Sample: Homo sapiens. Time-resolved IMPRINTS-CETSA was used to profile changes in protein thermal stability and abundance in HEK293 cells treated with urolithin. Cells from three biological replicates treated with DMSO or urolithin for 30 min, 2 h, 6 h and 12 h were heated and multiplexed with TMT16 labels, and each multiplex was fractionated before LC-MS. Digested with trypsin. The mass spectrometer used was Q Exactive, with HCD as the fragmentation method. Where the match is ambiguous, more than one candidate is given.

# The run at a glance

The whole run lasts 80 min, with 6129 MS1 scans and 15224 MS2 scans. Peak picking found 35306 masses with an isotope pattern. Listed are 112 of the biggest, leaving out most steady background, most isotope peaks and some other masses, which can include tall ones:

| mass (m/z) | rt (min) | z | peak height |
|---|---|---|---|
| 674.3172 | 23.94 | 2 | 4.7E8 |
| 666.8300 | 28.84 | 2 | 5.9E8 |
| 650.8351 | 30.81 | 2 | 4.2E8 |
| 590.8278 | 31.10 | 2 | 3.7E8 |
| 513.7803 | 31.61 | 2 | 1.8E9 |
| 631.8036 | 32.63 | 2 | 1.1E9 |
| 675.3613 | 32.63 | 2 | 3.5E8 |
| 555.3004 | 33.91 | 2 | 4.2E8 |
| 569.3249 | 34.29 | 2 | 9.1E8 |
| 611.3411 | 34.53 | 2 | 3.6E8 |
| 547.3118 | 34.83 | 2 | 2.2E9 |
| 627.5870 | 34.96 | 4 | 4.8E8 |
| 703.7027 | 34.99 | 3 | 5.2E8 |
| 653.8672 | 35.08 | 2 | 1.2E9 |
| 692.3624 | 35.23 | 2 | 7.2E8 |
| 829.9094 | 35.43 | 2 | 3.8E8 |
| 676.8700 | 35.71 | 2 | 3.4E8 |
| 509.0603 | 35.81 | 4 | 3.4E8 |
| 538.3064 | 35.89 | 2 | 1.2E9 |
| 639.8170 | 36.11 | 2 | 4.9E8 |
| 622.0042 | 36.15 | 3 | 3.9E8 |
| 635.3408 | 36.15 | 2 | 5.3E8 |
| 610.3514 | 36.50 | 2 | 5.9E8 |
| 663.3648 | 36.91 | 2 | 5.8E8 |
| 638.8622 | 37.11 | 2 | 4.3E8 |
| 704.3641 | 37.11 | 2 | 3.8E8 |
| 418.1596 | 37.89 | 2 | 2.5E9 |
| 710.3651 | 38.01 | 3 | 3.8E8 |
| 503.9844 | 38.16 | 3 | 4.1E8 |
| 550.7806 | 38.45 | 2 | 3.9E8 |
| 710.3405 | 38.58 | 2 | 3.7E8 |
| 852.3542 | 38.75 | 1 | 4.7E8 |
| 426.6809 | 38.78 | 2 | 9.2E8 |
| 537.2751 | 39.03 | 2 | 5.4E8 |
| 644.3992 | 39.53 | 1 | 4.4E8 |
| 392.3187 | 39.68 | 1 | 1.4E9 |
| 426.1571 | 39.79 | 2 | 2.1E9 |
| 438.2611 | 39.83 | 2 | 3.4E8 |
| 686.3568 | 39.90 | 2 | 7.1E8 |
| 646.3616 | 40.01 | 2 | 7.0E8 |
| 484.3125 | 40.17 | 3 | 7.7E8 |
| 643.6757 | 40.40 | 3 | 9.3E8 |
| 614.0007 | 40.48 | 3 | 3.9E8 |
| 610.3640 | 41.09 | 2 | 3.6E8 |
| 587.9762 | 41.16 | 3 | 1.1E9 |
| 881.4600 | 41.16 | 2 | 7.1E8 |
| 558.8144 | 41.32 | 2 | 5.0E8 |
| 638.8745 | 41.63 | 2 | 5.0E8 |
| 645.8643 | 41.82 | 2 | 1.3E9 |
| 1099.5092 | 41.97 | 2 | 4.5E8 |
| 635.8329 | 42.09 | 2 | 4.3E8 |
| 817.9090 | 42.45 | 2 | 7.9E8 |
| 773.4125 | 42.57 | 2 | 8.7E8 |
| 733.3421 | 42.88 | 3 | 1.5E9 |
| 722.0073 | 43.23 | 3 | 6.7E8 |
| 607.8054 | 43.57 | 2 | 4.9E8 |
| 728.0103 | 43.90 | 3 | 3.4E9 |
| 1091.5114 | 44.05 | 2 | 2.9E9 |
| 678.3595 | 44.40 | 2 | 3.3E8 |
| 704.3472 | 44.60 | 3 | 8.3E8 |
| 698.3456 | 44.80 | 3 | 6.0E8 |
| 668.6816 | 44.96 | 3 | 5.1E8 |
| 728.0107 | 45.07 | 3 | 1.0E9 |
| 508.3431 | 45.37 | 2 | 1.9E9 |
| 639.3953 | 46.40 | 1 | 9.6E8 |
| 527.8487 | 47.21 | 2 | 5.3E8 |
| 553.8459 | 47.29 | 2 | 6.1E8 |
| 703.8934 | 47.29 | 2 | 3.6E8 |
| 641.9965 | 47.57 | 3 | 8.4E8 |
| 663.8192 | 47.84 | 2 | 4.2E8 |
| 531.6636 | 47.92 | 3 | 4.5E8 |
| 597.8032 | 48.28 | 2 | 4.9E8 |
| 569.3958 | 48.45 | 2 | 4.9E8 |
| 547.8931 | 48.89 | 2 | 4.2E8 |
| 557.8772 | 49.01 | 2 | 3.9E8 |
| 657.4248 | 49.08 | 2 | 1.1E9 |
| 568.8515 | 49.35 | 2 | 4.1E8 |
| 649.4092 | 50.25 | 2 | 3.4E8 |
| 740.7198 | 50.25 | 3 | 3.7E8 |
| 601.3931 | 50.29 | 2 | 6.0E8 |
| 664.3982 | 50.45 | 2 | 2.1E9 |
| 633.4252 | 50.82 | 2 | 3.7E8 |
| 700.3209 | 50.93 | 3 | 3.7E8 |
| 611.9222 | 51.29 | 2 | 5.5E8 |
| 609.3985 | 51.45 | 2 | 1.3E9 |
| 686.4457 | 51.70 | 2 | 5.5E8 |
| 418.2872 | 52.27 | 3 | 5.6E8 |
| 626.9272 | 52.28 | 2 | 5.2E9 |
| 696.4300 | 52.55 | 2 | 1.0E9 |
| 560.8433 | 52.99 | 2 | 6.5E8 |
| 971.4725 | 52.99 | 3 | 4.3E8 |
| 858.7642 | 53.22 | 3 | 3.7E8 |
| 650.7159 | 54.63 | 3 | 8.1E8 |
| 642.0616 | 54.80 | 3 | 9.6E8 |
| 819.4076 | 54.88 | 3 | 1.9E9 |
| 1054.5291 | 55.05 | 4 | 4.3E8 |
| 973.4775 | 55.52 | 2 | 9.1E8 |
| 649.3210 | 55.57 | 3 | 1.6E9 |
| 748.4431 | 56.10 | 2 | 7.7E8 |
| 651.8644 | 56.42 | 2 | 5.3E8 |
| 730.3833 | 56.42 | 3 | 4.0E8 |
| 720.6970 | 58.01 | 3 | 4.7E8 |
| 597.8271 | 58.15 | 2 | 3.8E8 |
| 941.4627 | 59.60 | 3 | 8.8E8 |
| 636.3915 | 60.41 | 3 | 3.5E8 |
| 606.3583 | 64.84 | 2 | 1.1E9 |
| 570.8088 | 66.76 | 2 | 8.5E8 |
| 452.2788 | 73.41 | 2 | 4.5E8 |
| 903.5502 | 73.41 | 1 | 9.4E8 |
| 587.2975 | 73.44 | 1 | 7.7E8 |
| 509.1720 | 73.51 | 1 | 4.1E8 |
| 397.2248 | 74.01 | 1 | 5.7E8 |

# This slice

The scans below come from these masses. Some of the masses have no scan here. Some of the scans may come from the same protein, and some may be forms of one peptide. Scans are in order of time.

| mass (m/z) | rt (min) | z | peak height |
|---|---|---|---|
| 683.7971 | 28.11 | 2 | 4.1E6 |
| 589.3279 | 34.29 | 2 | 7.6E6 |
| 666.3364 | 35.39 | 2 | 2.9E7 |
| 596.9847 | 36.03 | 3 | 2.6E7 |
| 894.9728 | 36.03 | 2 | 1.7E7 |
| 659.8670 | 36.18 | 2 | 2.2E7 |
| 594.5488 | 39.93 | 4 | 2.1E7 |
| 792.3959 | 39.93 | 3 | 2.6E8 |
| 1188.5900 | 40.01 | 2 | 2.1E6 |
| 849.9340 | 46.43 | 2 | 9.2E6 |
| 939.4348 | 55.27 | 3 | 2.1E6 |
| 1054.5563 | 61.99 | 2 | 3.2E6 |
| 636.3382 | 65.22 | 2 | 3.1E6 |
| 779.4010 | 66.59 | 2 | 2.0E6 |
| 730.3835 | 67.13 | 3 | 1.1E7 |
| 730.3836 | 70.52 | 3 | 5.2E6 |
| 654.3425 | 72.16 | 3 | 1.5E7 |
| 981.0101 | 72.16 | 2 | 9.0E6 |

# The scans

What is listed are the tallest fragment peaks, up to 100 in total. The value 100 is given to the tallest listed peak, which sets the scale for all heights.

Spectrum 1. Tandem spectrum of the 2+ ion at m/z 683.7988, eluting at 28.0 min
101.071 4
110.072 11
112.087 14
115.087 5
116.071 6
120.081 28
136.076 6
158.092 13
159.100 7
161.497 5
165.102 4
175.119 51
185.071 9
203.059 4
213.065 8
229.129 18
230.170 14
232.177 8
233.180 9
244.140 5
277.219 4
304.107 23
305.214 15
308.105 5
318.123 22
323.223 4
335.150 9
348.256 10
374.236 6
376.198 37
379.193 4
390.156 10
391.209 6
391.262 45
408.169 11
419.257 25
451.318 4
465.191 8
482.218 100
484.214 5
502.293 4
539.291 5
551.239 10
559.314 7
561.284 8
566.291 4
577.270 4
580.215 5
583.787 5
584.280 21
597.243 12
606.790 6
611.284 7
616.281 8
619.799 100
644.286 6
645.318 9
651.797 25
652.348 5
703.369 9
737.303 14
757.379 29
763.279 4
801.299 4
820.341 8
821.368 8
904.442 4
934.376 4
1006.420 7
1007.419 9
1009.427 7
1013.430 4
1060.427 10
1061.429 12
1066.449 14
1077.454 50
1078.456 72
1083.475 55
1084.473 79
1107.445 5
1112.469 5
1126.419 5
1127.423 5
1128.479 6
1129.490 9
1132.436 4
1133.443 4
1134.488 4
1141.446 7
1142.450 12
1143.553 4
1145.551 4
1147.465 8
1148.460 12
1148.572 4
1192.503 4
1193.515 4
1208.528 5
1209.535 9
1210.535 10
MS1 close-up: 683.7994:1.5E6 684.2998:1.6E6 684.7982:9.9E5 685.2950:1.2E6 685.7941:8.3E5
Assigned peaks: 175.119 -> y1 | 335.150 -> y2 | 482.218 -> y3 | 597.243 -> y4 | 801.299 -> y6 | 419.257 -> b1 | 566.291 -> b2 | 158.092 -> y1-NH3 | 318.123 -> y2-NH3 | 465.191 -> y3-NH3 | 580.215 -> y4-NH3 | 737.303 -> y6-CH4SO | 502.293 -> b2-CH4SO | 559.314 -> b3-CH4SO | 1128.479 -> b7-CH4SO | 391.262 -> a1 | 651.797 -> precursor-CH4SO++ | 112.087 -> imm. R-NH3 | 120.081 -> imm. F | 305.214 -> whole tag
Proposed peptides:
- [+304.2071]-NM[+15.9949]GM[+15.9949]DFC[+57.0215]R (confidence 99%)

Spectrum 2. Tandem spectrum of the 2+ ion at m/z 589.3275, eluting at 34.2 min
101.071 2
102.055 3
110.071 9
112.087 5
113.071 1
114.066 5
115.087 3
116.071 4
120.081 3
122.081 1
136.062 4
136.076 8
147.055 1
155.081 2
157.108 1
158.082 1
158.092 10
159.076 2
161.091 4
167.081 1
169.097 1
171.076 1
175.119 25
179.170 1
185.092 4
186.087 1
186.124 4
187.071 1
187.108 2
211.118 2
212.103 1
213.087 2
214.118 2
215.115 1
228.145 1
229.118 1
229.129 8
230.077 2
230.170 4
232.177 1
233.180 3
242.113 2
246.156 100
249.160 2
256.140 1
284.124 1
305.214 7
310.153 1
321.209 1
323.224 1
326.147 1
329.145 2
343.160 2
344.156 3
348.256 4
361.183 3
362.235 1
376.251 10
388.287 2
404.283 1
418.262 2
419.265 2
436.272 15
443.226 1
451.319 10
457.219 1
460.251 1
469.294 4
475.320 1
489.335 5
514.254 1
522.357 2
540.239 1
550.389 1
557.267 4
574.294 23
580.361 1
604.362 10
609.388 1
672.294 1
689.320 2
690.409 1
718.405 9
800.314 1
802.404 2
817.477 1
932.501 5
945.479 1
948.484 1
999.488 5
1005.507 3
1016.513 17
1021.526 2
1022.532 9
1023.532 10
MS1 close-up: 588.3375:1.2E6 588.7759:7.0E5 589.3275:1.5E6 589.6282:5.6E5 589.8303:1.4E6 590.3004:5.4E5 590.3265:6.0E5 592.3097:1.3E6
Assigned peaks: 175.119 -> y1 | 246.156 -> y2 | 361.183 -> y3 | 460.251 -> y4 | 574.294 -> y5 | 689.320 -> y6 | 802.404 -> y7 | 376.251 -> b1 | 489.335 -> b2 | 604.362 -> b3 | 718.405 -> b4 | 817.477 -> b5 | 932.501 -> b6 | 157.108 -> y1-H2O | 158.092 -> y1-NH3 | 228.145 -> y2-H2O | 229.129 -> y2-NH3 | 344.156 -> y3-NH3 | 443.226 -> y4-NH3 | 557.267 -> y5-NH3 | 672.294 -> y6-NH3 | 348.256 -> a1 | 690.409 -> a4 | 159.076 -> int DA-CO | 186.124 -> int NV-CO | 187.071 -> int DA | 214.118 -> int NV | 229.118 -> int LD | 230.077 -> int DN | 329.145 -> int DNV | 343.160 -> int LDN | 112.087 -> imm. R-NH3 | 305.214 -> whole tag
Proposed peptides:
- [+304.2071]-ALDNVDAR (confidence 99%)

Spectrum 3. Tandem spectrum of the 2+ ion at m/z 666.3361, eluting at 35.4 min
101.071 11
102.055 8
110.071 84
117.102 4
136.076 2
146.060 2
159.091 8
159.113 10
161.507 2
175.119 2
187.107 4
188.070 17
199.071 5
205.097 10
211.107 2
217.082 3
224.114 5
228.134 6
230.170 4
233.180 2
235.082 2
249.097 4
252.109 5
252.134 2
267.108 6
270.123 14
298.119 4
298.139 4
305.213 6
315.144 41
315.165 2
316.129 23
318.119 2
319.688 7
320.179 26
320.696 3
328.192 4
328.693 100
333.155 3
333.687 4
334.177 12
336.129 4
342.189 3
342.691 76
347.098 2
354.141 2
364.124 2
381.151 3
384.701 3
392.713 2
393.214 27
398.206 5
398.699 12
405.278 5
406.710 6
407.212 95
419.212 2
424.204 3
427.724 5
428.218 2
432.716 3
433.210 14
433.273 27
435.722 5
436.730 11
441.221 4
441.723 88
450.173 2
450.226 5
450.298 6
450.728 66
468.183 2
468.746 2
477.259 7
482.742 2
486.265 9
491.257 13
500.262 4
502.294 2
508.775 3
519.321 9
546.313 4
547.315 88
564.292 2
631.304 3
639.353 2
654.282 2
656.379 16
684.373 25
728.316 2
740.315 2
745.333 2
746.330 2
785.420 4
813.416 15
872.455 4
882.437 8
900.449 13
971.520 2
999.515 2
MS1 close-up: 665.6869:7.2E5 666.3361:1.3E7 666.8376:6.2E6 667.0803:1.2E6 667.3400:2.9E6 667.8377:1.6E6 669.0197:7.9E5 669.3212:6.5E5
Assigned peaks: 205.097 -> y1 | 333.155 -> y2 | 433.273 -> b1 | 547.315 -> b2 | 684.373 -> b3 | 813.416 -> b4 | 407.212 -> b4++ | 900.449 -> b5 | 450.728 -> b5++ | 999.515 -> b6 | 500.262 -> b6++ | 564.292 -> b7++ | 315.144 -> y2-H2O | 316.129 -> y2-NH3 | 398.206 -> b4-H2O++ | 398.699 -> b4-NH3++ | 882.437 -> b5-H2O | 441.723 -> b5-H2O++ | 491.257 -> b6-H2O++ | 405.278 -> a1 | 519.321 -> a2 | 656.379 -> a3 | 785.420 -> a4 | 872.455 -> a5 | 971.520 -> a6 | 159.113 -> int SV-CO | 187.107 -> int SV | 199.071 -> int ES-H2O | 217.082 -> int ES | 224.114 -> int NH-CO | 228.134 -> int VQ | 249.097 -> int HE-H2O | 252.109 -> int NH | 267.108 -> int HE | 315.165 -> int SVQ | 336.129 -> int HES-H2O | 354.141 -> int HES | 381.151 -> int NHE | 468.183 -> int NHES | 101.071 -> imm. Q | 102.055 -> imm. E | 110.071 -> imm. H | 159.091 -> imm. W | 305.213 -> whole tag
Proposed peptides:
- [+304.2071]-QNHESVQW (confidence 99%)

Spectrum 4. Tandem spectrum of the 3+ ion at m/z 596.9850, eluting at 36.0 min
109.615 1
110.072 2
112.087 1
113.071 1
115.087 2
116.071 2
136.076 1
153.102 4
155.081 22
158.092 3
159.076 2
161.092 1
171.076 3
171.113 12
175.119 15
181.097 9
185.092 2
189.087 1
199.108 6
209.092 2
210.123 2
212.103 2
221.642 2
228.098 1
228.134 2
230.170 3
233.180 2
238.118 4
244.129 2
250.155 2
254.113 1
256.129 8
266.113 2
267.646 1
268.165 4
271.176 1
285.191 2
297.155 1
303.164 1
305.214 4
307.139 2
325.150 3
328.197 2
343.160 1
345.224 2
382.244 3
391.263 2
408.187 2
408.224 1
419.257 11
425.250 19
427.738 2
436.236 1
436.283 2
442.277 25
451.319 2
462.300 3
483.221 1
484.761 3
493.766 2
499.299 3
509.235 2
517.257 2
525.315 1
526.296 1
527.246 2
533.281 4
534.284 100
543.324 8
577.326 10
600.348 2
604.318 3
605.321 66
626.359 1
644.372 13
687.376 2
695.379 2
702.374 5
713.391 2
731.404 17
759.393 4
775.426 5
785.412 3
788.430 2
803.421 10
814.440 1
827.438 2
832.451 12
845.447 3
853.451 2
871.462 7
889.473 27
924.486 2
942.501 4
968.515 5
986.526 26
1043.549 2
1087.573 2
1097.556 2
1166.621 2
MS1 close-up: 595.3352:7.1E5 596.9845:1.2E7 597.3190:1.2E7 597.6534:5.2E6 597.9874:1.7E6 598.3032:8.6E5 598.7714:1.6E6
Assigned peaks: 175.119 -> y1 | 345.224 -> y3 | 442.277 -> y4 | 221.642 -> y4++ | 543.324 -> y5 | 644.372 -> y6 | 731.404 -> y7 | 832.451 -> y8 | 889.473 -> y9 | 986.526 -> y10 | 493.766 -> y10++ | 1087.573 -> y11 | 419.257 -> b1 | 534.284 -> b2 | 605.321 -> b3 | 702.374 -> b4 | 803.421 -> b5 | 158.092 -> y1-NH3 | 271.176 -> y2-NH3 | 328.197 -> y3-NH3 | 425.250 -> y4-NH3 | 525.315 -> y5-H2O | 526.296 -> y5-NH3 | 626.359 -> y6-H2O | 713.391 -> y7-H2O | 814.440 -> y8-H2O | 871.462 -> y9-H2O | 436.236 -> y9-H2O++ | 968.515 -> y10-H2O | 484.761 -> y10-H2O++ | 1166.621 -> y12-H2O | 517.257 -> b2-NH3 | 785.412 -> b5-H2O | 391.263 -> a1 | 577.326 -> a3 | 775.426 -> a5 | 155.081 -> int PG | 159.076 -> int GT | 161.092 -> int TS-CO | 171.076 -> int TS-H2O | 171.113 -> int GL | 181.097 -> int PT-H2O | 189.087 -> int TS | 199.108 -> int PT | 238.118 -> int TPG-H2O | 256.129 -> int TPG | 268.165 -> int PGL | 343.160 -> int PGTS | 112.087 -> imm. R-NH3 | 305.214 -> whole tag
Proposed peptides:
- [+304.2071]-NDAPTPGTSTTPGLR (confidence 99%)

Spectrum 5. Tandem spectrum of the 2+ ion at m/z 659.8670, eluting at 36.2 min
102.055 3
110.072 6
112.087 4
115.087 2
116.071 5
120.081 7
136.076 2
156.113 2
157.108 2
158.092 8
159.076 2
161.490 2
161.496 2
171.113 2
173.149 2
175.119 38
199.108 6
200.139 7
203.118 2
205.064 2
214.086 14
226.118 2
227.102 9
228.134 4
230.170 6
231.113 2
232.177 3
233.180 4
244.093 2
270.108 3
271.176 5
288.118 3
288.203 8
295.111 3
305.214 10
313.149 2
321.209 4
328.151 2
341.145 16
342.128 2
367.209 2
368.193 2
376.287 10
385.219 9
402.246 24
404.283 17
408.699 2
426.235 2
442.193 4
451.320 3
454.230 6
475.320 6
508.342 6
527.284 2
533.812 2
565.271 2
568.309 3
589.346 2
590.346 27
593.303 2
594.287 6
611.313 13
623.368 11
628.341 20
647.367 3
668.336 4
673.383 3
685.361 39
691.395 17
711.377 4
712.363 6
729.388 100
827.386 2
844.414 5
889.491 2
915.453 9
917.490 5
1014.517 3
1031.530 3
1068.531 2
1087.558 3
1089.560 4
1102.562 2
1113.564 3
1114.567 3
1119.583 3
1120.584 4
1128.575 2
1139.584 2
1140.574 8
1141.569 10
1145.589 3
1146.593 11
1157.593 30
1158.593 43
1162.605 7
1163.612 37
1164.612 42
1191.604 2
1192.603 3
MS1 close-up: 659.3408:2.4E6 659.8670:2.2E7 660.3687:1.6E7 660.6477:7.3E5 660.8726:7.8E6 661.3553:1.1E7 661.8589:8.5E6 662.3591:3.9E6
Assigned peaks: 175.119 -> y1 | 288.203 -> y2 | 402.246 -> y3 | 628.341 -> y5 | 729.388 -> y6 | 844.414 -> y7 | 915.453 -> y8 | 404.283 -> b1 | 475.320 -> b2 | 590.346 -> b3 | 691.395 -> b4 | 917.490 -> b6 | 1031.530 -> b7 | 157.108 -> y1-H2O | 158.092 -> y1-NH3 | 271.176 -> y2-NH3 | 385.219 -> y3-NH3 | 611.313 -> y5-NH3 | 711.377 -> y6-H2O | 712.363 -> y6-NH3 | 827.386 -> y7-NH3 | 673.383 -> b4-H2O | 376.287 -> a1 | 889.491 -> a6 | 171.113 -> int TP-CO | 199.108 -> int TP | 200.139 -> int NL-CO | 227.102 -> int PE | 228.134 -> int NL | 244.093 -> int EN | 270.108 -> int ADT-H2O | 288.118 -> int ADT | 328.151 -> int TPE | 341.145 -> int PEN | 442.193 -> int TPEN | 454.230 -> int PENL | 102.055 -> imm. E | 112.087 -> imm. R-NH3 | 305.214 -> whole tag
Proposed peptides:
- [+304.2071]-VADTPENLR (confidence 99%)

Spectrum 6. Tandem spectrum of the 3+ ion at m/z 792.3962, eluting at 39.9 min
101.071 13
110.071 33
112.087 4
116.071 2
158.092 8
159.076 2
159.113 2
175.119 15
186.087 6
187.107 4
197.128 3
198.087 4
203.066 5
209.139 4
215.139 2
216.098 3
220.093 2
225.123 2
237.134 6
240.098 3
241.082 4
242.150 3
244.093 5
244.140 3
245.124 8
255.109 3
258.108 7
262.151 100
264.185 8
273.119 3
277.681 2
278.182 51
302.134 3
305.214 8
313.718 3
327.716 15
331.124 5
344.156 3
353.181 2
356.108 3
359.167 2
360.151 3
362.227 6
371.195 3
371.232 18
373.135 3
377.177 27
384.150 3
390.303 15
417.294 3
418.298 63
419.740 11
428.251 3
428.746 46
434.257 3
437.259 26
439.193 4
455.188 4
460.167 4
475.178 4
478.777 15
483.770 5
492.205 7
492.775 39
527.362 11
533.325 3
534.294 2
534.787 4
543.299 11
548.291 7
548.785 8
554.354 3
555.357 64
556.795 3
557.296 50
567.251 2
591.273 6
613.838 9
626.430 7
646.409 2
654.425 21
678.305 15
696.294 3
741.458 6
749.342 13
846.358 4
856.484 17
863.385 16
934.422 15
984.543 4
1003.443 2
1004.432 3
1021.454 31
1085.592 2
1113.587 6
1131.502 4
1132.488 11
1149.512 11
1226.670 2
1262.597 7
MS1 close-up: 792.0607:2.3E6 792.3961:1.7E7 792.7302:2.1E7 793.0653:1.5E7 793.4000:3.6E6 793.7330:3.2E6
Assigned peaks: 175.119 -> y1 | 262.151 -> y2 | 377.177 -> y3 | 492.205 -> y4 | 591.273 -> y5 | 678.305 -> y6 | 749.342 -> y7 | 863.385 -> y8 | 934.422 -> y9 | 1021.454 -> y10 | 1149.512 -> y11 | 1262.597 -> y12 | 418.298 -> b1 | 555.357 -> b2 | 278.182 -> b2++ | 654.425 -> b3 | 327.716 -> b3++ | 741.458 -> b4 | 371.232 -> b4++ | 856.484 -> b5 | 428.746 -> b5++ | 984.543 -> b6 | 492.775 -> b6++ | 1113.587 -> b7 | 557.296 -> b7++ | 1226.670 -> b8 | 613.838 -> b8++ | 158.092 -> y1-NH3 | 244.140 -> y2-H2O | 245.124 -> y2-NH3 | 359.167 -> y3-H2O | 360.151 -> y3-NH3 | 475.178 -> y4-NH3 | 846.358 -> y8-NH3 | 1003.443 -> y10-H2O | 1004.432 -> y10-NH3 | 1131.502 -> y11-H2O | 1132.488 -> y11-NH3 | 362.227 -> b4-H2O++ | 419.740 -> b5-H2O++ | 483.770 -> b6-H2O++ | 548.291 -> b7-H2O++ | 548.785 -> b7-NH3++ | 390.303 -> a1 | 527.362 -> a2 | 626.430 -> a3 | 1085.592 -> a7 | 159.076 -> int SA | 159.113 -> int VS-CO | 186.087 -> int AN | 187.107 -> int VS | 198.087 -> int QS-H2O | 203.066 -> int SD | 209.139 -> int HV-CO | 216.098 -> int QS | 237.134 -> int HV | 240.098 -> int QE-H2O | 242.150 -> int LQ | 244.093 -> int DQ | 255.109 -> int SAN-H2O | 258.108 -> int QE | 273.119 -> int SAN | 302.134 -> int VSD | 331.124 -> int SDQ | 344.156 -> int SANA | 353.181 -> int QEL-H2O | 371.195 -> int QEL | 373.135 -> int DQE | 439.193 -> int HVSD | 460.167 -> int SDQE | 101.071 -> imm. Q | 110.071 -> imm. H | 112.087 -> imm. R-NH3 | 305.214 -> whole tag
Proposed peptides:
- [+304.2071]-IHVSDQELQSANASVDDSR (confidence 99%)

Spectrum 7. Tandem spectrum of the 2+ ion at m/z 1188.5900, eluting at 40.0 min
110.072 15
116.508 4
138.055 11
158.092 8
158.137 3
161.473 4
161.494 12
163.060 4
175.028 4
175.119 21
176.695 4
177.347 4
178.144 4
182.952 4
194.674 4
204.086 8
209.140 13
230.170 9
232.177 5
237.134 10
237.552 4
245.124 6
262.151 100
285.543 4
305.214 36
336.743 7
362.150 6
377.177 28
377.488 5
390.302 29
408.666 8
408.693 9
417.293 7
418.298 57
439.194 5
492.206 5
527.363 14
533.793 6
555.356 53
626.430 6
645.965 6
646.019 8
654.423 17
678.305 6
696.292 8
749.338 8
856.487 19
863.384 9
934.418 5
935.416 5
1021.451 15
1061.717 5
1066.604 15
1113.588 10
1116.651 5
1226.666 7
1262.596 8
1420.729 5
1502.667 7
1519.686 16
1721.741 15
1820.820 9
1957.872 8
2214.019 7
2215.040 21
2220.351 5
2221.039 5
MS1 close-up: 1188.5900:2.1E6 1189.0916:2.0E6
Assigned peaks: 175.119 -> y1 | 262.151 -> y2 | 377.177 -> y3 | 492.206 -> y4 | 678.305 -> y6 | 749.338 -> y7 | 863.384 -> y8 | 934.418 -> y9 | 1021.451 -> y10 | 1262.596 -> y12 | 1519.686 -> y14 | 1721.741 -> y16 | 1820.820 -> y17 | 1957.872 -> y18 | 418.298 -> b1 | 555.356 -> b2 | 654.423 -> b3 | 856.487 -> b5 | 1113.588 -> b7 | 1226.666 -> b8 | 158.092 -> y1-NH3 | 245.124 -> y2-NH3 | 1502.667 -> y14-NH3 | 390.302 -> a1 | 527.363 -> a2 | 626.430 -> a3 | 209.140 -> int HV-CO | 237.134 -> int HV | 439.194 -> int HVSD | 110.072 -> imm. H | 305.214 -> whole tag | 935.416 -> y9 M+1
Proposed peptides:
- [+304.2071]-IHVSDQELQSANASVDDSR with an M+1 precursor (confidence 99%)

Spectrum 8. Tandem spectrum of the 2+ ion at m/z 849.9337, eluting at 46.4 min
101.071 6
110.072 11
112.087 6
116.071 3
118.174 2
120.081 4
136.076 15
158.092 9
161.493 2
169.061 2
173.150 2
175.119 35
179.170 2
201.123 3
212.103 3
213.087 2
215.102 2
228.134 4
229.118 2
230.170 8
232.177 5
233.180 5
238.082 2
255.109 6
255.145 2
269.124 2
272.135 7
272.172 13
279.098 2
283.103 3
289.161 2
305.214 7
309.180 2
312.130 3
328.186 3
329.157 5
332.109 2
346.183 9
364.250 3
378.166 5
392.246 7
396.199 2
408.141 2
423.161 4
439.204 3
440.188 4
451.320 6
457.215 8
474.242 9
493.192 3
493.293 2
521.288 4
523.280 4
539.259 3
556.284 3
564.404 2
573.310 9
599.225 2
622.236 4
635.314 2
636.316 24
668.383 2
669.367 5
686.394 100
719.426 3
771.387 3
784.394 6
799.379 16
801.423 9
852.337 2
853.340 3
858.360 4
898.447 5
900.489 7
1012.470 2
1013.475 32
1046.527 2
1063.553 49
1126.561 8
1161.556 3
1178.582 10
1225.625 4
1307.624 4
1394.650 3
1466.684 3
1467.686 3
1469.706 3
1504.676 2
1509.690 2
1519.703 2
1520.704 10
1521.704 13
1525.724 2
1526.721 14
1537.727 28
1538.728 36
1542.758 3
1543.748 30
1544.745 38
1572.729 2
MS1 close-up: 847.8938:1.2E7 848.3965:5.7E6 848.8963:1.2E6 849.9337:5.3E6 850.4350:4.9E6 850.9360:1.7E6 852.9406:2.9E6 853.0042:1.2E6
Assigned peaks: 175.119 -> y1 | 289.161 -> y2 | 346.183 -> y3 | 474.242 -> y4 | 573.310 -> y5 | 686.394 -> y6 | 801.423 -> y7 | 900.489 -> y8 | 1063.553 -> y9 | 1178.582 -> y10 | 1307.624 -> y11 | 392.246 -> b1 | 521.288 -> b2 | 636.316 -> b3 | 799.379 -> b4 | 898.447 -> b5 | 1013.475 -> b6 | 1126.561 -> b7 | 1225.625 -> b8 | 158.092 -> y1-NH3 | 272.135 -> y2-NH3 | 329.157 -> y3-NH3 | 457.215 -> y4-NH3 | 556.284 -> y5-NH3 | 669.367 -> y6-NH3 | 784.394 -> y7-NH3 | 1046.527 -> y9-NH3 | 523.280 -> y9-H2O++ | 1161.556 -> y10-NH3 | 364.250 -> a1 | 493.293 -> a2 | 771.387 -> a4 | 201.123 -> int DI-CO | 215.102 -> int VD | 228.134 -> int VQ | 229.118 -> int DI | 279.098 -> int DY | 328.186 -> int VDI | 378.166 -> int DYV | 408.141 -> int EDY | 493.192 -> int DYVD | 101.071 -> imm. Q | 112.087 -> imm. R-NH3 | 136.076 -> imm. Y | 305.214 -> whole tag
Proposed peptides:
- [+304.2071]-SEDYVDIVQGNR (confidence 99%)

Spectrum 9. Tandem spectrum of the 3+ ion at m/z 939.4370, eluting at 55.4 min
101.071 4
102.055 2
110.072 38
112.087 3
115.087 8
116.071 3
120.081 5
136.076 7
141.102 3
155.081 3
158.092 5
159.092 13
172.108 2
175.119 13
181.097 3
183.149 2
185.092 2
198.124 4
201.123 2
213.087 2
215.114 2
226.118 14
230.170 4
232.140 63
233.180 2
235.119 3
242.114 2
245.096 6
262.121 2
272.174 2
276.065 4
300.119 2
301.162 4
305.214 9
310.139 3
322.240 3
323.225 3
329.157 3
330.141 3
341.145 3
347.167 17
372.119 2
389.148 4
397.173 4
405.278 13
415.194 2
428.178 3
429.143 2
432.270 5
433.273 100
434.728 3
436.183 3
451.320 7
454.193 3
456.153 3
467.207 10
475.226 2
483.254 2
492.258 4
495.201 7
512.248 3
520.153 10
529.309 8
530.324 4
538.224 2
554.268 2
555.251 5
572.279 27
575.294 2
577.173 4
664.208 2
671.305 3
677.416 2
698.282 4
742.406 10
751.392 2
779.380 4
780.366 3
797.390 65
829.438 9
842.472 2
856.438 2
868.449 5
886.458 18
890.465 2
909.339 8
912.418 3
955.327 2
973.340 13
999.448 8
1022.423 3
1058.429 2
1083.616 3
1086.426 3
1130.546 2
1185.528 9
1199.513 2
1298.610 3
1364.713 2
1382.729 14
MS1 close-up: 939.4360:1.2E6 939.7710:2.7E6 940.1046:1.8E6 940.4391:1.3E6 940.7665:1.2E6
Assigned peaks: 175.119 -> y1 | 232.140 -> y2 | 347.167 -> y3 | 475.226 -> y4 | 572.279 -> y5 | 797.390 -> y7 | 912.418 -> y8 | 999.448 -> y9 | 1185.528 -> y10 | 1298.610 -> y11 | 433.273 -> b1 | 530.324 -> b2 | 742.406 -> b4 | 829.438 -> b5 | 886.458 -> b6 | 1130.546 -> b8 | 158.092 -> y1-NH3 | 215.114 -> y2-NH3 | 329.157 -> y3-H2O | 330.141 -> y3-NH3 | 555.251 -> y5-NH3 | 780.366 -> y7-NH3 | 868.449 -> b6-H2O | 405.278 -> a1 | 155.081 -> int GP | 185.092 -> int PD-CO | 198.124 -> int PQ-CO | 213.087 -> int PD | 226.118 -> int PQ | 242.114 -> int SGP | 245.096 -> int PM[+15.9949] | 276.065 -> int C[+57.0215]D | 300.119 -> int PDS | 310.139 -> int PPD | 341.145 -> int DPQ | 389.148 -> int C[+57.0215]DL | 397.173 -> int PPDS | 428.178 -> int SDPQ | 454.193 -> int PPDSG | 520.153 -> int PM[+15.9949]C[+57.0215]D | 101.071 -> imm. Q | 112.087 -> imm. R-NH3 | 159.092 -> imm. W | 305.214 -> whole tag
Proposed peptides:
- [+304.2071]-QPPDSGPM[+15.9949]C[+57.0215]DLLWSDPQPQN[+0.9840]GR (confidence 99%)

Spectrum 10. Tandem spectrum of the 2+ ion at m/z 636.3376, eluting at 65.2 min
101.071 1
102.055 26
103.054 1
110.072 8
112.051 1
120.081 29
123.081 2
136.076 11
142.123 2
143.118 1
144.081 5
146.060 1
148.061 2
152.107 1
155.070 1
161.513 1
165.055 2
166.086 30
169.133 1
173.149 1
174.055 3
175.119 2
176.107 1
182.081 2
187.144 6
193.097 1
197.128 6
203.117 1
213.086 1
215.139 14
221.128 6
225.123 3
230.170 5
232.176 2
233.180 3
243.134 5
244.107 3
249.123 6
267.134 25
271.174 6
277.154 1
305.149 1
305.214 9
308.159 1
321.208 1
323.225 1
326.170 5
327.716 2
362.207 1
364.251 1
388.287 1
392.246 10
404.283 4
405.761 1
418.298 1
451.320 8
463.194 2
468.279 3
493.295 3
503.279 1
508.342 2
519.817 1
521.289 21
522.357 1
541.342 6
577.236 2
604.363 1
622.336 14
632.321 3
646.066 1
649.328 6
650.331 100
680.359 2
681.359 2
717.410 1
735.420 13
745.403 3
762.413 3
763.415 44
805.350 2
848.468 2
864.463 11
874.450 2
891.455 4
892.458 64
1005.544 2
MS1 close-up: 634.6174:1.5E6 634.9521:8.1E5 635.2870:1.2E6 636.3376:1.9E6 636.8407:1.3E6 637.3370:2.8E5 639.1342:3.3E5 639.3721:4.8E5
Assigned peaks: 166.086 -> y1 | 267.134 -> y2 | 392.246 -> b1 | 521.289 -> b2 | 650.331 -> b3 | 763.415 -> b4 | 892.458 -> b5 | 1005.544 -> b6 | 249.123 -> y2-H2O | 362.207 -> y3-H2O | 503.279 -> b2-H2O | 632.321 -> b3-H2O | 745.403 -> b4-H2O | 874.450 -> b5-H2O | 364.251 -> a1 | 493.295 -> a2 | 735.420 -> a4 | 864.463 -> a5 | 187.144 -> int IT-CO | 197.128 -> int IT-H2O | 215.139 -> int IT | 225.123 -> int EI-H2O | 243.134 -> int EI | 102.055 -> imm. E | 120.081 -> imm. F | 305.214 -> whole tag
Proposed peptides:
- [+304.2071]-SEEIEITF (confidence 99%)

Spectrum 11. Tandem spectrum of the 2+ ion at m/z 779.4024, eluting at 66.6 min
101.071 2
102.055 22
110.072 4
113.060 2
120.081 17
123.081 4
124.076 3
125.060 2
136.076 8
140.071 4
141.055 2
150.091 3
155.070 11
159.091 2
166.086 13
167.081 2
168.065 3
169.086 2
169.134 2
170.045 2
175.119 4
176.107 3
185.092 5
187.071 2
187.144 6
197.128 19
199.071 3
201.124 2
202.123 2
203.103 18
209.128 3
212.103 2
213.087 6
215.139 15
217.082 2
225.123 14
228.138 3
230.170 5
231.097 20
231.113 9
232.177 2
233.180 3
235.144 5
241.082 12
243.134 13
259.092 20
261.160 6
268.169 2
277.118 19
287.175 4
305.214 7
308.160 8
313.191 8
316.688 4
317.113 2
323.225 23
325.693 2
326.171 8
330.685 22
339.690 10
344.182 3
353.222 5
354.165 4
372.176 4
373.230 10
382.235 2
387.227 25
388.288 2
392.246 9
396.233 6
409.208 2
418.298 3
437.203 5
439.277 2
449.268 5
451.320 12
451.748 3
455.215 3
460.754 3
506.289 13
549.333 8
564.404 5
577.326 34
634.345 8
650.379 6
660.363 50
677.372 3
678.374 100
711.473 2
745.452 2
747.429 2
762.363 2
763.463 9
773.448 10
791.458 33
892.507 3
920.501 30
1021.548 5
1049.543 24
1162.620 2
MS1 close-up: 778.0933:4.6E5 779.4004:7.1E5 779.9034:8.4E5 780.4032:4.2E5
Assigned peaks: 166.086 -> y1 | 392.246 -> b1 | 449.268 -> b2 | 506.289 -> b3 | 577.326 -> b4 | 678.374 -> b5 | 791.458 -> b6 | 920.501 -> b7 | 1049.543 -> b8 | 1162.620 -> b9 | 277.118 -> y2-H2O | 660.363 -> b5-H2O | 773.448 -> b6-H2O | 549.333 -> a4 | 650.379 -> a5 | 763.463 -> a6 | 892.507 -> a7 | 1021.548 -> a8 | 187.144 -> int TI-CO | 197.128 -> int TI-H2O | 203.103 -> int TE-CO | 213.087 -> int TE-H2O | 215.139 -> int TI | 225.123 -> int IE-H2O | 231.097 -> int TE | 241.082 -> int EE-H2O | 243.134 -> int IE | 259.092 -> int EE | 326.171 -> int TIE-H2O | 344.182 -> int TIE | 354.165 -> int IEE-H2O | 372.176 -> int IEE | 102.055 -> imm. E | 120.081 -> imm. F | 305.214 -> whole tag
Proposed peptides:
- [+304.2071]-SGGATIEELTEF (confidence 99%)

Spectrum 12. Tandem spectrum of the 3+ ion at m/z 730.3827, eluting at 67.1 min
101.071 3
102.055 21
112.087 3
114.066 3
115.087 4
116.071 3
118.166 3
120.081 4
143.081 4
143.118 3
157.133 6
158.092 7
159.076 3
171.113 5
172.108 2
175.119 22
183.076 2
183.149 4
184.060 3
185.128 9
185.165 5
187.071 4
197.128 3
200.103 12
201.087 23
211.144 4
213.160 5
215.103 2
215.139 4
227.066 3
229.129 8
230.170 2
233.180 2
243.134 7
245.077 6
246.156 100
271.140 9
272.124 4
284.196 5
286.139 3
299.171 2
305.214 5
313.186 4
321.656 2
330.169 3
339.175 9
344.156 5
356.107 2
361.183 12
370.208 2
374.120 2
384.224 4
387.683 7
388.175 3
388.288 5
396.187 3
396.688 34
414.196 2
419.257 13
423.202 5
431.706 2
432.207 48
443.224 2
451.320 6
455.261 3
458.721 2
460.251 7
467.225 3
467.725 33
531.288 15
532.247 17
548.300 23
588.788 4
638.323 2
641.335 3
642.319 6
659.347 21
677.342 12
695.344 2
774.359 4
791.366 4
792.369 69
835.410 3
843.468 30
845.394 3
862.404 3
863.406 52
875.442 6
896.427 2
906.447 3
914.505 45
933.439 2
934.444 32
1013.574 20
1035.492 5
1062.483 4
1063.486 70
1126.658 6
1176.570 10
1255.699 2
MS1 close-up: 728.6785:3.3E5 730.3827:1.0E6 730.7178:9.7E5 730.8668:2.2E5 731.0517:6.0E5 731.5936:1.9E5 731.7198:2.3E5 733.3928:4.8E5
Assigned peaks: 175.119 -> y1 | 246.156 -> y2 | 361.183 -> y3 | 460.251 -> y4 | 531.288 -> y5 | 659.347 -> y6 | 843.468 -> y8 | 914.505 -> y9 | 1013.574 -> y10 | 1126.658 -> y11 | 1255.699 -> y12 | 419.257 -> b1 | 548.300 -> b2 | 677.342 -> b3 | 792.369 -> b4 | 863.406 -> b5 | 934.444 -> b6 | 1063.486 -> b7 | 1176.570 -> b8 | 158.092 -> y1-NH3 | 229.129 -> y2-NH3 | 344.156 -> y3-NH3 | 443.224 -> y4-NH3 | 642.319 -> y6-NH3 | 774.359 -> b4-H2O | 845.394 -> b5-H2O | 835.410 -> a5 | 906.447 -> a6 | 1035.492 -> a7 | 115.087 -> int AA-CO | 143.081 -> int AA | 143.118 -> int VA-CO | 157.133 -> int AL-CO | 159.076 -> int DA-CO | 171.113 -> int VA | 172.108 -> int AQ-CO | 183.076 -> int AE-H2O | 185.128 -> int AL | 185.165 -> int LV-CO | 187.071 -> int DA | 200.103 -> int AQ | 201.087 -> int AE | 213.160 -> int LV | 215.103 -> int VN[+0.9840] | 215.139 -> int EL-CO | 227.066 -> int ED-H2O | 243.134 -> int EL | 245.077 -> int ED | 271.140 -> int AQA | 272.124 -> int AAE | 284.196 -> int LVA | 286.139 -> int AVN[+0.9840] | 299.171 -> int QAV | 313.186 -> int LAQ | 356.107 -> int EED-H2O | 370.208 -> int AQAV | 374.120 -> int EED | 384.224 -> int ALAQ | 414.196 -> int QAVN[+0.9840] | 101.071 -> imm. Q | 102.055 -> imm. E | 112.087 -> imm. R-NH3 | 305.214 -> whole tag
Proposed peptides:
- [+304.2071]-NEEDAAELVALAQAVN[+0.9840]AR (confidence 99%)

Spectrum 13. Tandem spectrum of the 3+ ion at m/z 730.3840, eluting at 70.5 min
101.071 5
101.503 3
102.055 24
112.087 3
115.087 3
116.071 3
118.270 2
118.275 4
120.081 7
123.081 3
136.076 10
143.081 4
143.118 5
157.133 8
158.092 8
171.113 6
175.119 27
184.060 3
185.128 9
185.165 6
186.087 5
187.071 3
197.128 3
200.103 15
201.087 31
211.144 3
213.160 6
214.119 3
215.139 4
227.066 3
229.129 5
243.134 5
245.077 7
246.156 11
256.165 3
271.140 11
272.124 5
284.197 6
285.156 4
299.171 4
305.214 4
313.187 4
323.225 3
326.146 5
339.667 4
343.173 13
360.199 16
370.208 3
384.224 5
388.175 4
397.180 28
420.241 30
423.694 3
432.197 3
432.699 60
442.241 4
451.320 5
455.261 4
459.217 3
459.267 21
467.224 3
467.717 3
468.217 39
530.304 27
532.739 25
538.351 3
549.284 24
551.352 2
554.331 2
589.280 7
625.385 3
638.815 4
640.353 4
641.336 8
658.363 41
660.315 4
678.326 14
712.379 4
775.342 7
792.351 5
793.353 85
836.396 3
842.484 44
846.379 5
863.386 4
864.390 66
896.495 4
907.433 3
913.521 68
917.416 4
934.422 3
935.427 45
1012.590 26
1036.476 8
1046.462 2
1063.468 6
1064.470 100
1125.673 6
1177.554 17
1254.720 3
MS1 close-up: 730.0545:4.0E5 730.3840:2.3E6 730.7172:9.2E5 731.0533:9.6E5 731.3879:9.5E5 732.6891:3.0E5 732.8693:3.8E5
Assigned peaks: 175.119 -> y1 | 246.156 -> y2 | 360.199 -> y3 | 459.267 -> y4 | 530.304 -> y5 | 658.363 -> y6 | 842.484 -> y8 | 913.521 -> y9 | 1012.590 -> y10 | 1125.673 -> y11 | 1254.720 -> y12 | 420.241 -> b1 | 549.284 -> b2 | 678.326 -> b3 | 793.353 -> b4 | 864.390 -> b5 | 935.427 -> b6 | 1064.470 -> b7 | 1177.554 -> b8 | 158.092 -> y1-NH3 | 229.129 -> y2-NH3 | 343.173 -> y3-NH3 | 442.241 -> y4-NH3 | 641.336 -> y6-NH3 | 712.379 -> y7-NH3 | 896.495 -> y9-NH3 | 660.315 -> b3-H2O | 775.342 -> b4-H2O | 846.379 -> b5-H2O | 917.416 -> b6-H2O | 1046.462 -> b7-H2O | 836.396 -> a5 | 907.433 -> a6 | 1036.476 -> a7 | 115.087 -> int AA-CO | 143.081 -> int AA | 143.118 -> int VA-CO | 157.133 -> int AL-CO | 171.113 -> int VA | 185.128 -> int AL | 185.165 -> int LV-CO | 186.087 -> int NA | 187.071 -> int DA | 200.103 -> int AQ | 201.087 -> int AE | 213.160 -> int LV | 214.119 -> int VN | 215.139 -> int EL-CO | 227.066 -> int ED-H2O | 243.134 -> int EL | 245.077 -> int ED | 256.165 -> int ALA | 271.140 -> int AQA | 272.124 -> int AAE | 284.197 -> int LVA | 285.156 -> int AVN | 299.171 -> int QAV | 313.187 -> int LAQ | 370.208 -> int AQAV | 384.224 -> int ALAQ | 101.071 -> imm. Q | 102.055 -> imm. E | 112.087 -> imm. R-NH3 | 305.214 -> whole tag
Proposed peptides:
- [+304.2071]-N[+0.9840]EEDAAELVALAQAVNAR (confidence 99%)

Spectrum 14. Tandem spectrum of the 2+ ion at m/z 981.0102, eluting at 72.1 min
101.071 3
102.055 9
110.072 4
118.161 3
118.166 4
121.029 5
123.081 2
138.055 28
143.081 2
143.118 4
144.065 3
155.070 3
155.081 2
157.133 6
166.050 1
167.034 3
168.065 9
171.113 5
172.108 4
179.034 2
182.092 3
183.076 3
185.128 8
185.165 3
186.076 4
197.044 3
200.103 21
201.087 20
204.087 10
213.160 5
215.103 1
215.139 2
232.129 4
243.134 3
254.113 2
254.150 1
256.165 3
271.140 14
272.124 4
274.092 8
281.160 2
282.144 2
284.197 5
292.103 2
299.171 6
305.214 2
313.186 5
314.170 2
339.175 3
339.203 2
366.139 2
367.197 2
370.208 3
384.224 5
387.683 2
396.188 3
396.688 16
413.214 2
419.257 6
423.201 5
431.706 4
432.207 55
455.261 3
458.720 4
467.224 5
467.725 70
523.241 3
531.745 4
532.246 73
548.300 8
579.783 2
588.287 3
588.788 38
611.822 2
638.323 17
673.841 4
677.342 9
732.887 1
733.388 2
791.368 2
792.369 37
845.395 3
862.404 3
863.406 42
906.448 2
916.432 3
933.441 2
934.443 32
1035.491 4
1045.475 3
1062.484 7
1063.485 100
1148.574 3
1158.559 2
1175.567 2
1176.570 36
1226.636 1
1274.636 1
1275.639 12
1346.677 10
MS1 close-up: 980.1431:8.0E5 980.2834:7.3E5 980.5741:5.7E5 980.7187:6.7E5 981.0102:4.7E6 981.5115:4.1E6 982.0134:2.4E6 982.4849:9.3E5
Compared with scan 12, the neutral mass is about 228.12 Da lighter. Shared peaks include that scan's b1, b2, b3, b4, b5, b6, b7 and b8. Moved by the same mass: scan 12's y4 to 232.129 (y2 here).
Assigned peaks: 232.129 -> y2 | 419.257 -> b1 | 548.300 -> b2 | 677.342 -> b3 | 792.369 -> b4 | 863.406 -> b5 | 934.443 -> b6 | 1063.485 -> b7 | 1176.570 -> b8 | 1275.639 -> b9 | 1346.677 -> b10 | 215.103 -> y2-NH3 | 413.214 -> y4-H2O | 845.395 -> b5-H2O | 916.432 -> b6-H2O | 1045.475 -> b7-H2O | 1158.559 -> b8-H2O | 906.448 -> a6 | 1035.491 -> a7 | 1148.574 -> a8 | 254.113 -> int AAE-H2O | 256.165 -> int ALA | 271.140 -> int AQA | 272.124 -> int AAE | 284.197 -> int LVA | 299.171 -> int QAV | 313.186 -> int LAQ | 314.170 -> int AEL | 370.208 -> int AQAV | 384.224 -> int ALAQ | 101.071 -> imm. Q | 102.055 -> imm. E | 305.214 -> whole tag
Proposed peptides:
- [+304.2071]-NEEDAAELVALAQAVN (confidence 99%)

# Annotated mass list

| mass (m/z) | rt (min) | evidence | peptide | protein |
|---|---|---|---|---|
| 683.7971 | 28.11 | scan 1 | [+304.2071]-NM[+15.9949]GM[+15.9949]DFC[+57.0215]R | PLOD2 |
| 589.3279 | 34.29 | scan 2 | [+304.2071]-ALDNVDAR | UBA1 |
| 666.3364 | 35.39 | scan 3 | [+304.2071]-QNHESVQW | DHX15 |
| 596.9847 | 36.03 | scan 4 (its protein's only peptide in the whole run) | [+304.2071]-NDAPTPGTSTTPGLR | TLE3 (rests on one peptide) |
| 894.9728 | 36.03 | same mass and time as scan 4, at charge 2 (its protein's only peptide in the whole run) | [+304.2071]-NDAPTPGTSTTPGLR | TLE3 (rests on one peptide) |
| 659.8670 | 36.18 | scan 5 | [+304.2071]-VADTPENLR | LASP1 (or a close relative) |
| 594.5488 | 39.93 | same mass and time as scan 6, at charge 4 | [+304.2071]-IHVSDQELQSANASVDDSR | UBA1 |
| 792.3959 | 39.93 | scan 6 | [+304.2071]-IHVSDQELQSANASVDDSR | UBA1 |
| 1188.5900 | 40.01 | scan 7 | [+304.2071]-IHVSDQELQSANASVDDSR with an M+1 precursor | UBA1 |
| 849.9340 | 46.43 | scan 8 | [+304.2071]-SEDYVDIVQGNR | PLOD2 |
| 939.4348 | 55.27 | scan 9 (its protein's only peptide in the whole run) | [+304.2071]-QPPDSGPM[+15.9949]C[+57.0215]DLLWSDPQPQN[+0.9840]GR | PPP5C (rests on one peptide) |
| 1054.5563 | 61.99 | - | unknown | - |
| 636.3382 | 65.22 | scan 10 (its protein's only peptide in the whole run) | [+304.2071]-SEEIEITF | FAM50A (rests on one peptide) |
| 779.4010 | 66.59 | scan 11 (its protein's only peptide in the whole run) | [+304.2071]-SGGATIEELTEF | SON (rests on one peptide) |
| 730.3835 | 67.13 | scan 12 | [+304.2071]-NEEDAAELVALAQAVN[+0.9840]AR | UBA1 |
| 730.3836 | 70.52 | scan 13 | [+304.2071]-N[+0.9840]EEDAAELVALAQAVNAR | UBA1 |
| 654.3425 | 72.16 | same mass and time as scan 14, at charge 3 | [+304.2071]-NEEDAAELVALAQAVN | UBA1 |
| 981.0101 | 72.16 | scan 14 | [+304.2071]-NEEDAAELVALAQAVN | UBA1 |

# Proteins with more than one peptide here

- Scans 1 and 8: 2 peptides of Procollagen-lysine,2-oxoglutarate 5-dioxygenase 2 (PLOD2, O00469). These scans cover residues 373-380 and 441-452 of its 737 residues.
- Scans 2, 6, 7, 12, 13 and 14: 4 peptides of Ubiquitin-like modifier-activating enzyme 1 (UBA1, P22314). These scans cover residues 351-368, 574-581 and 807-825 of its 1058 residues.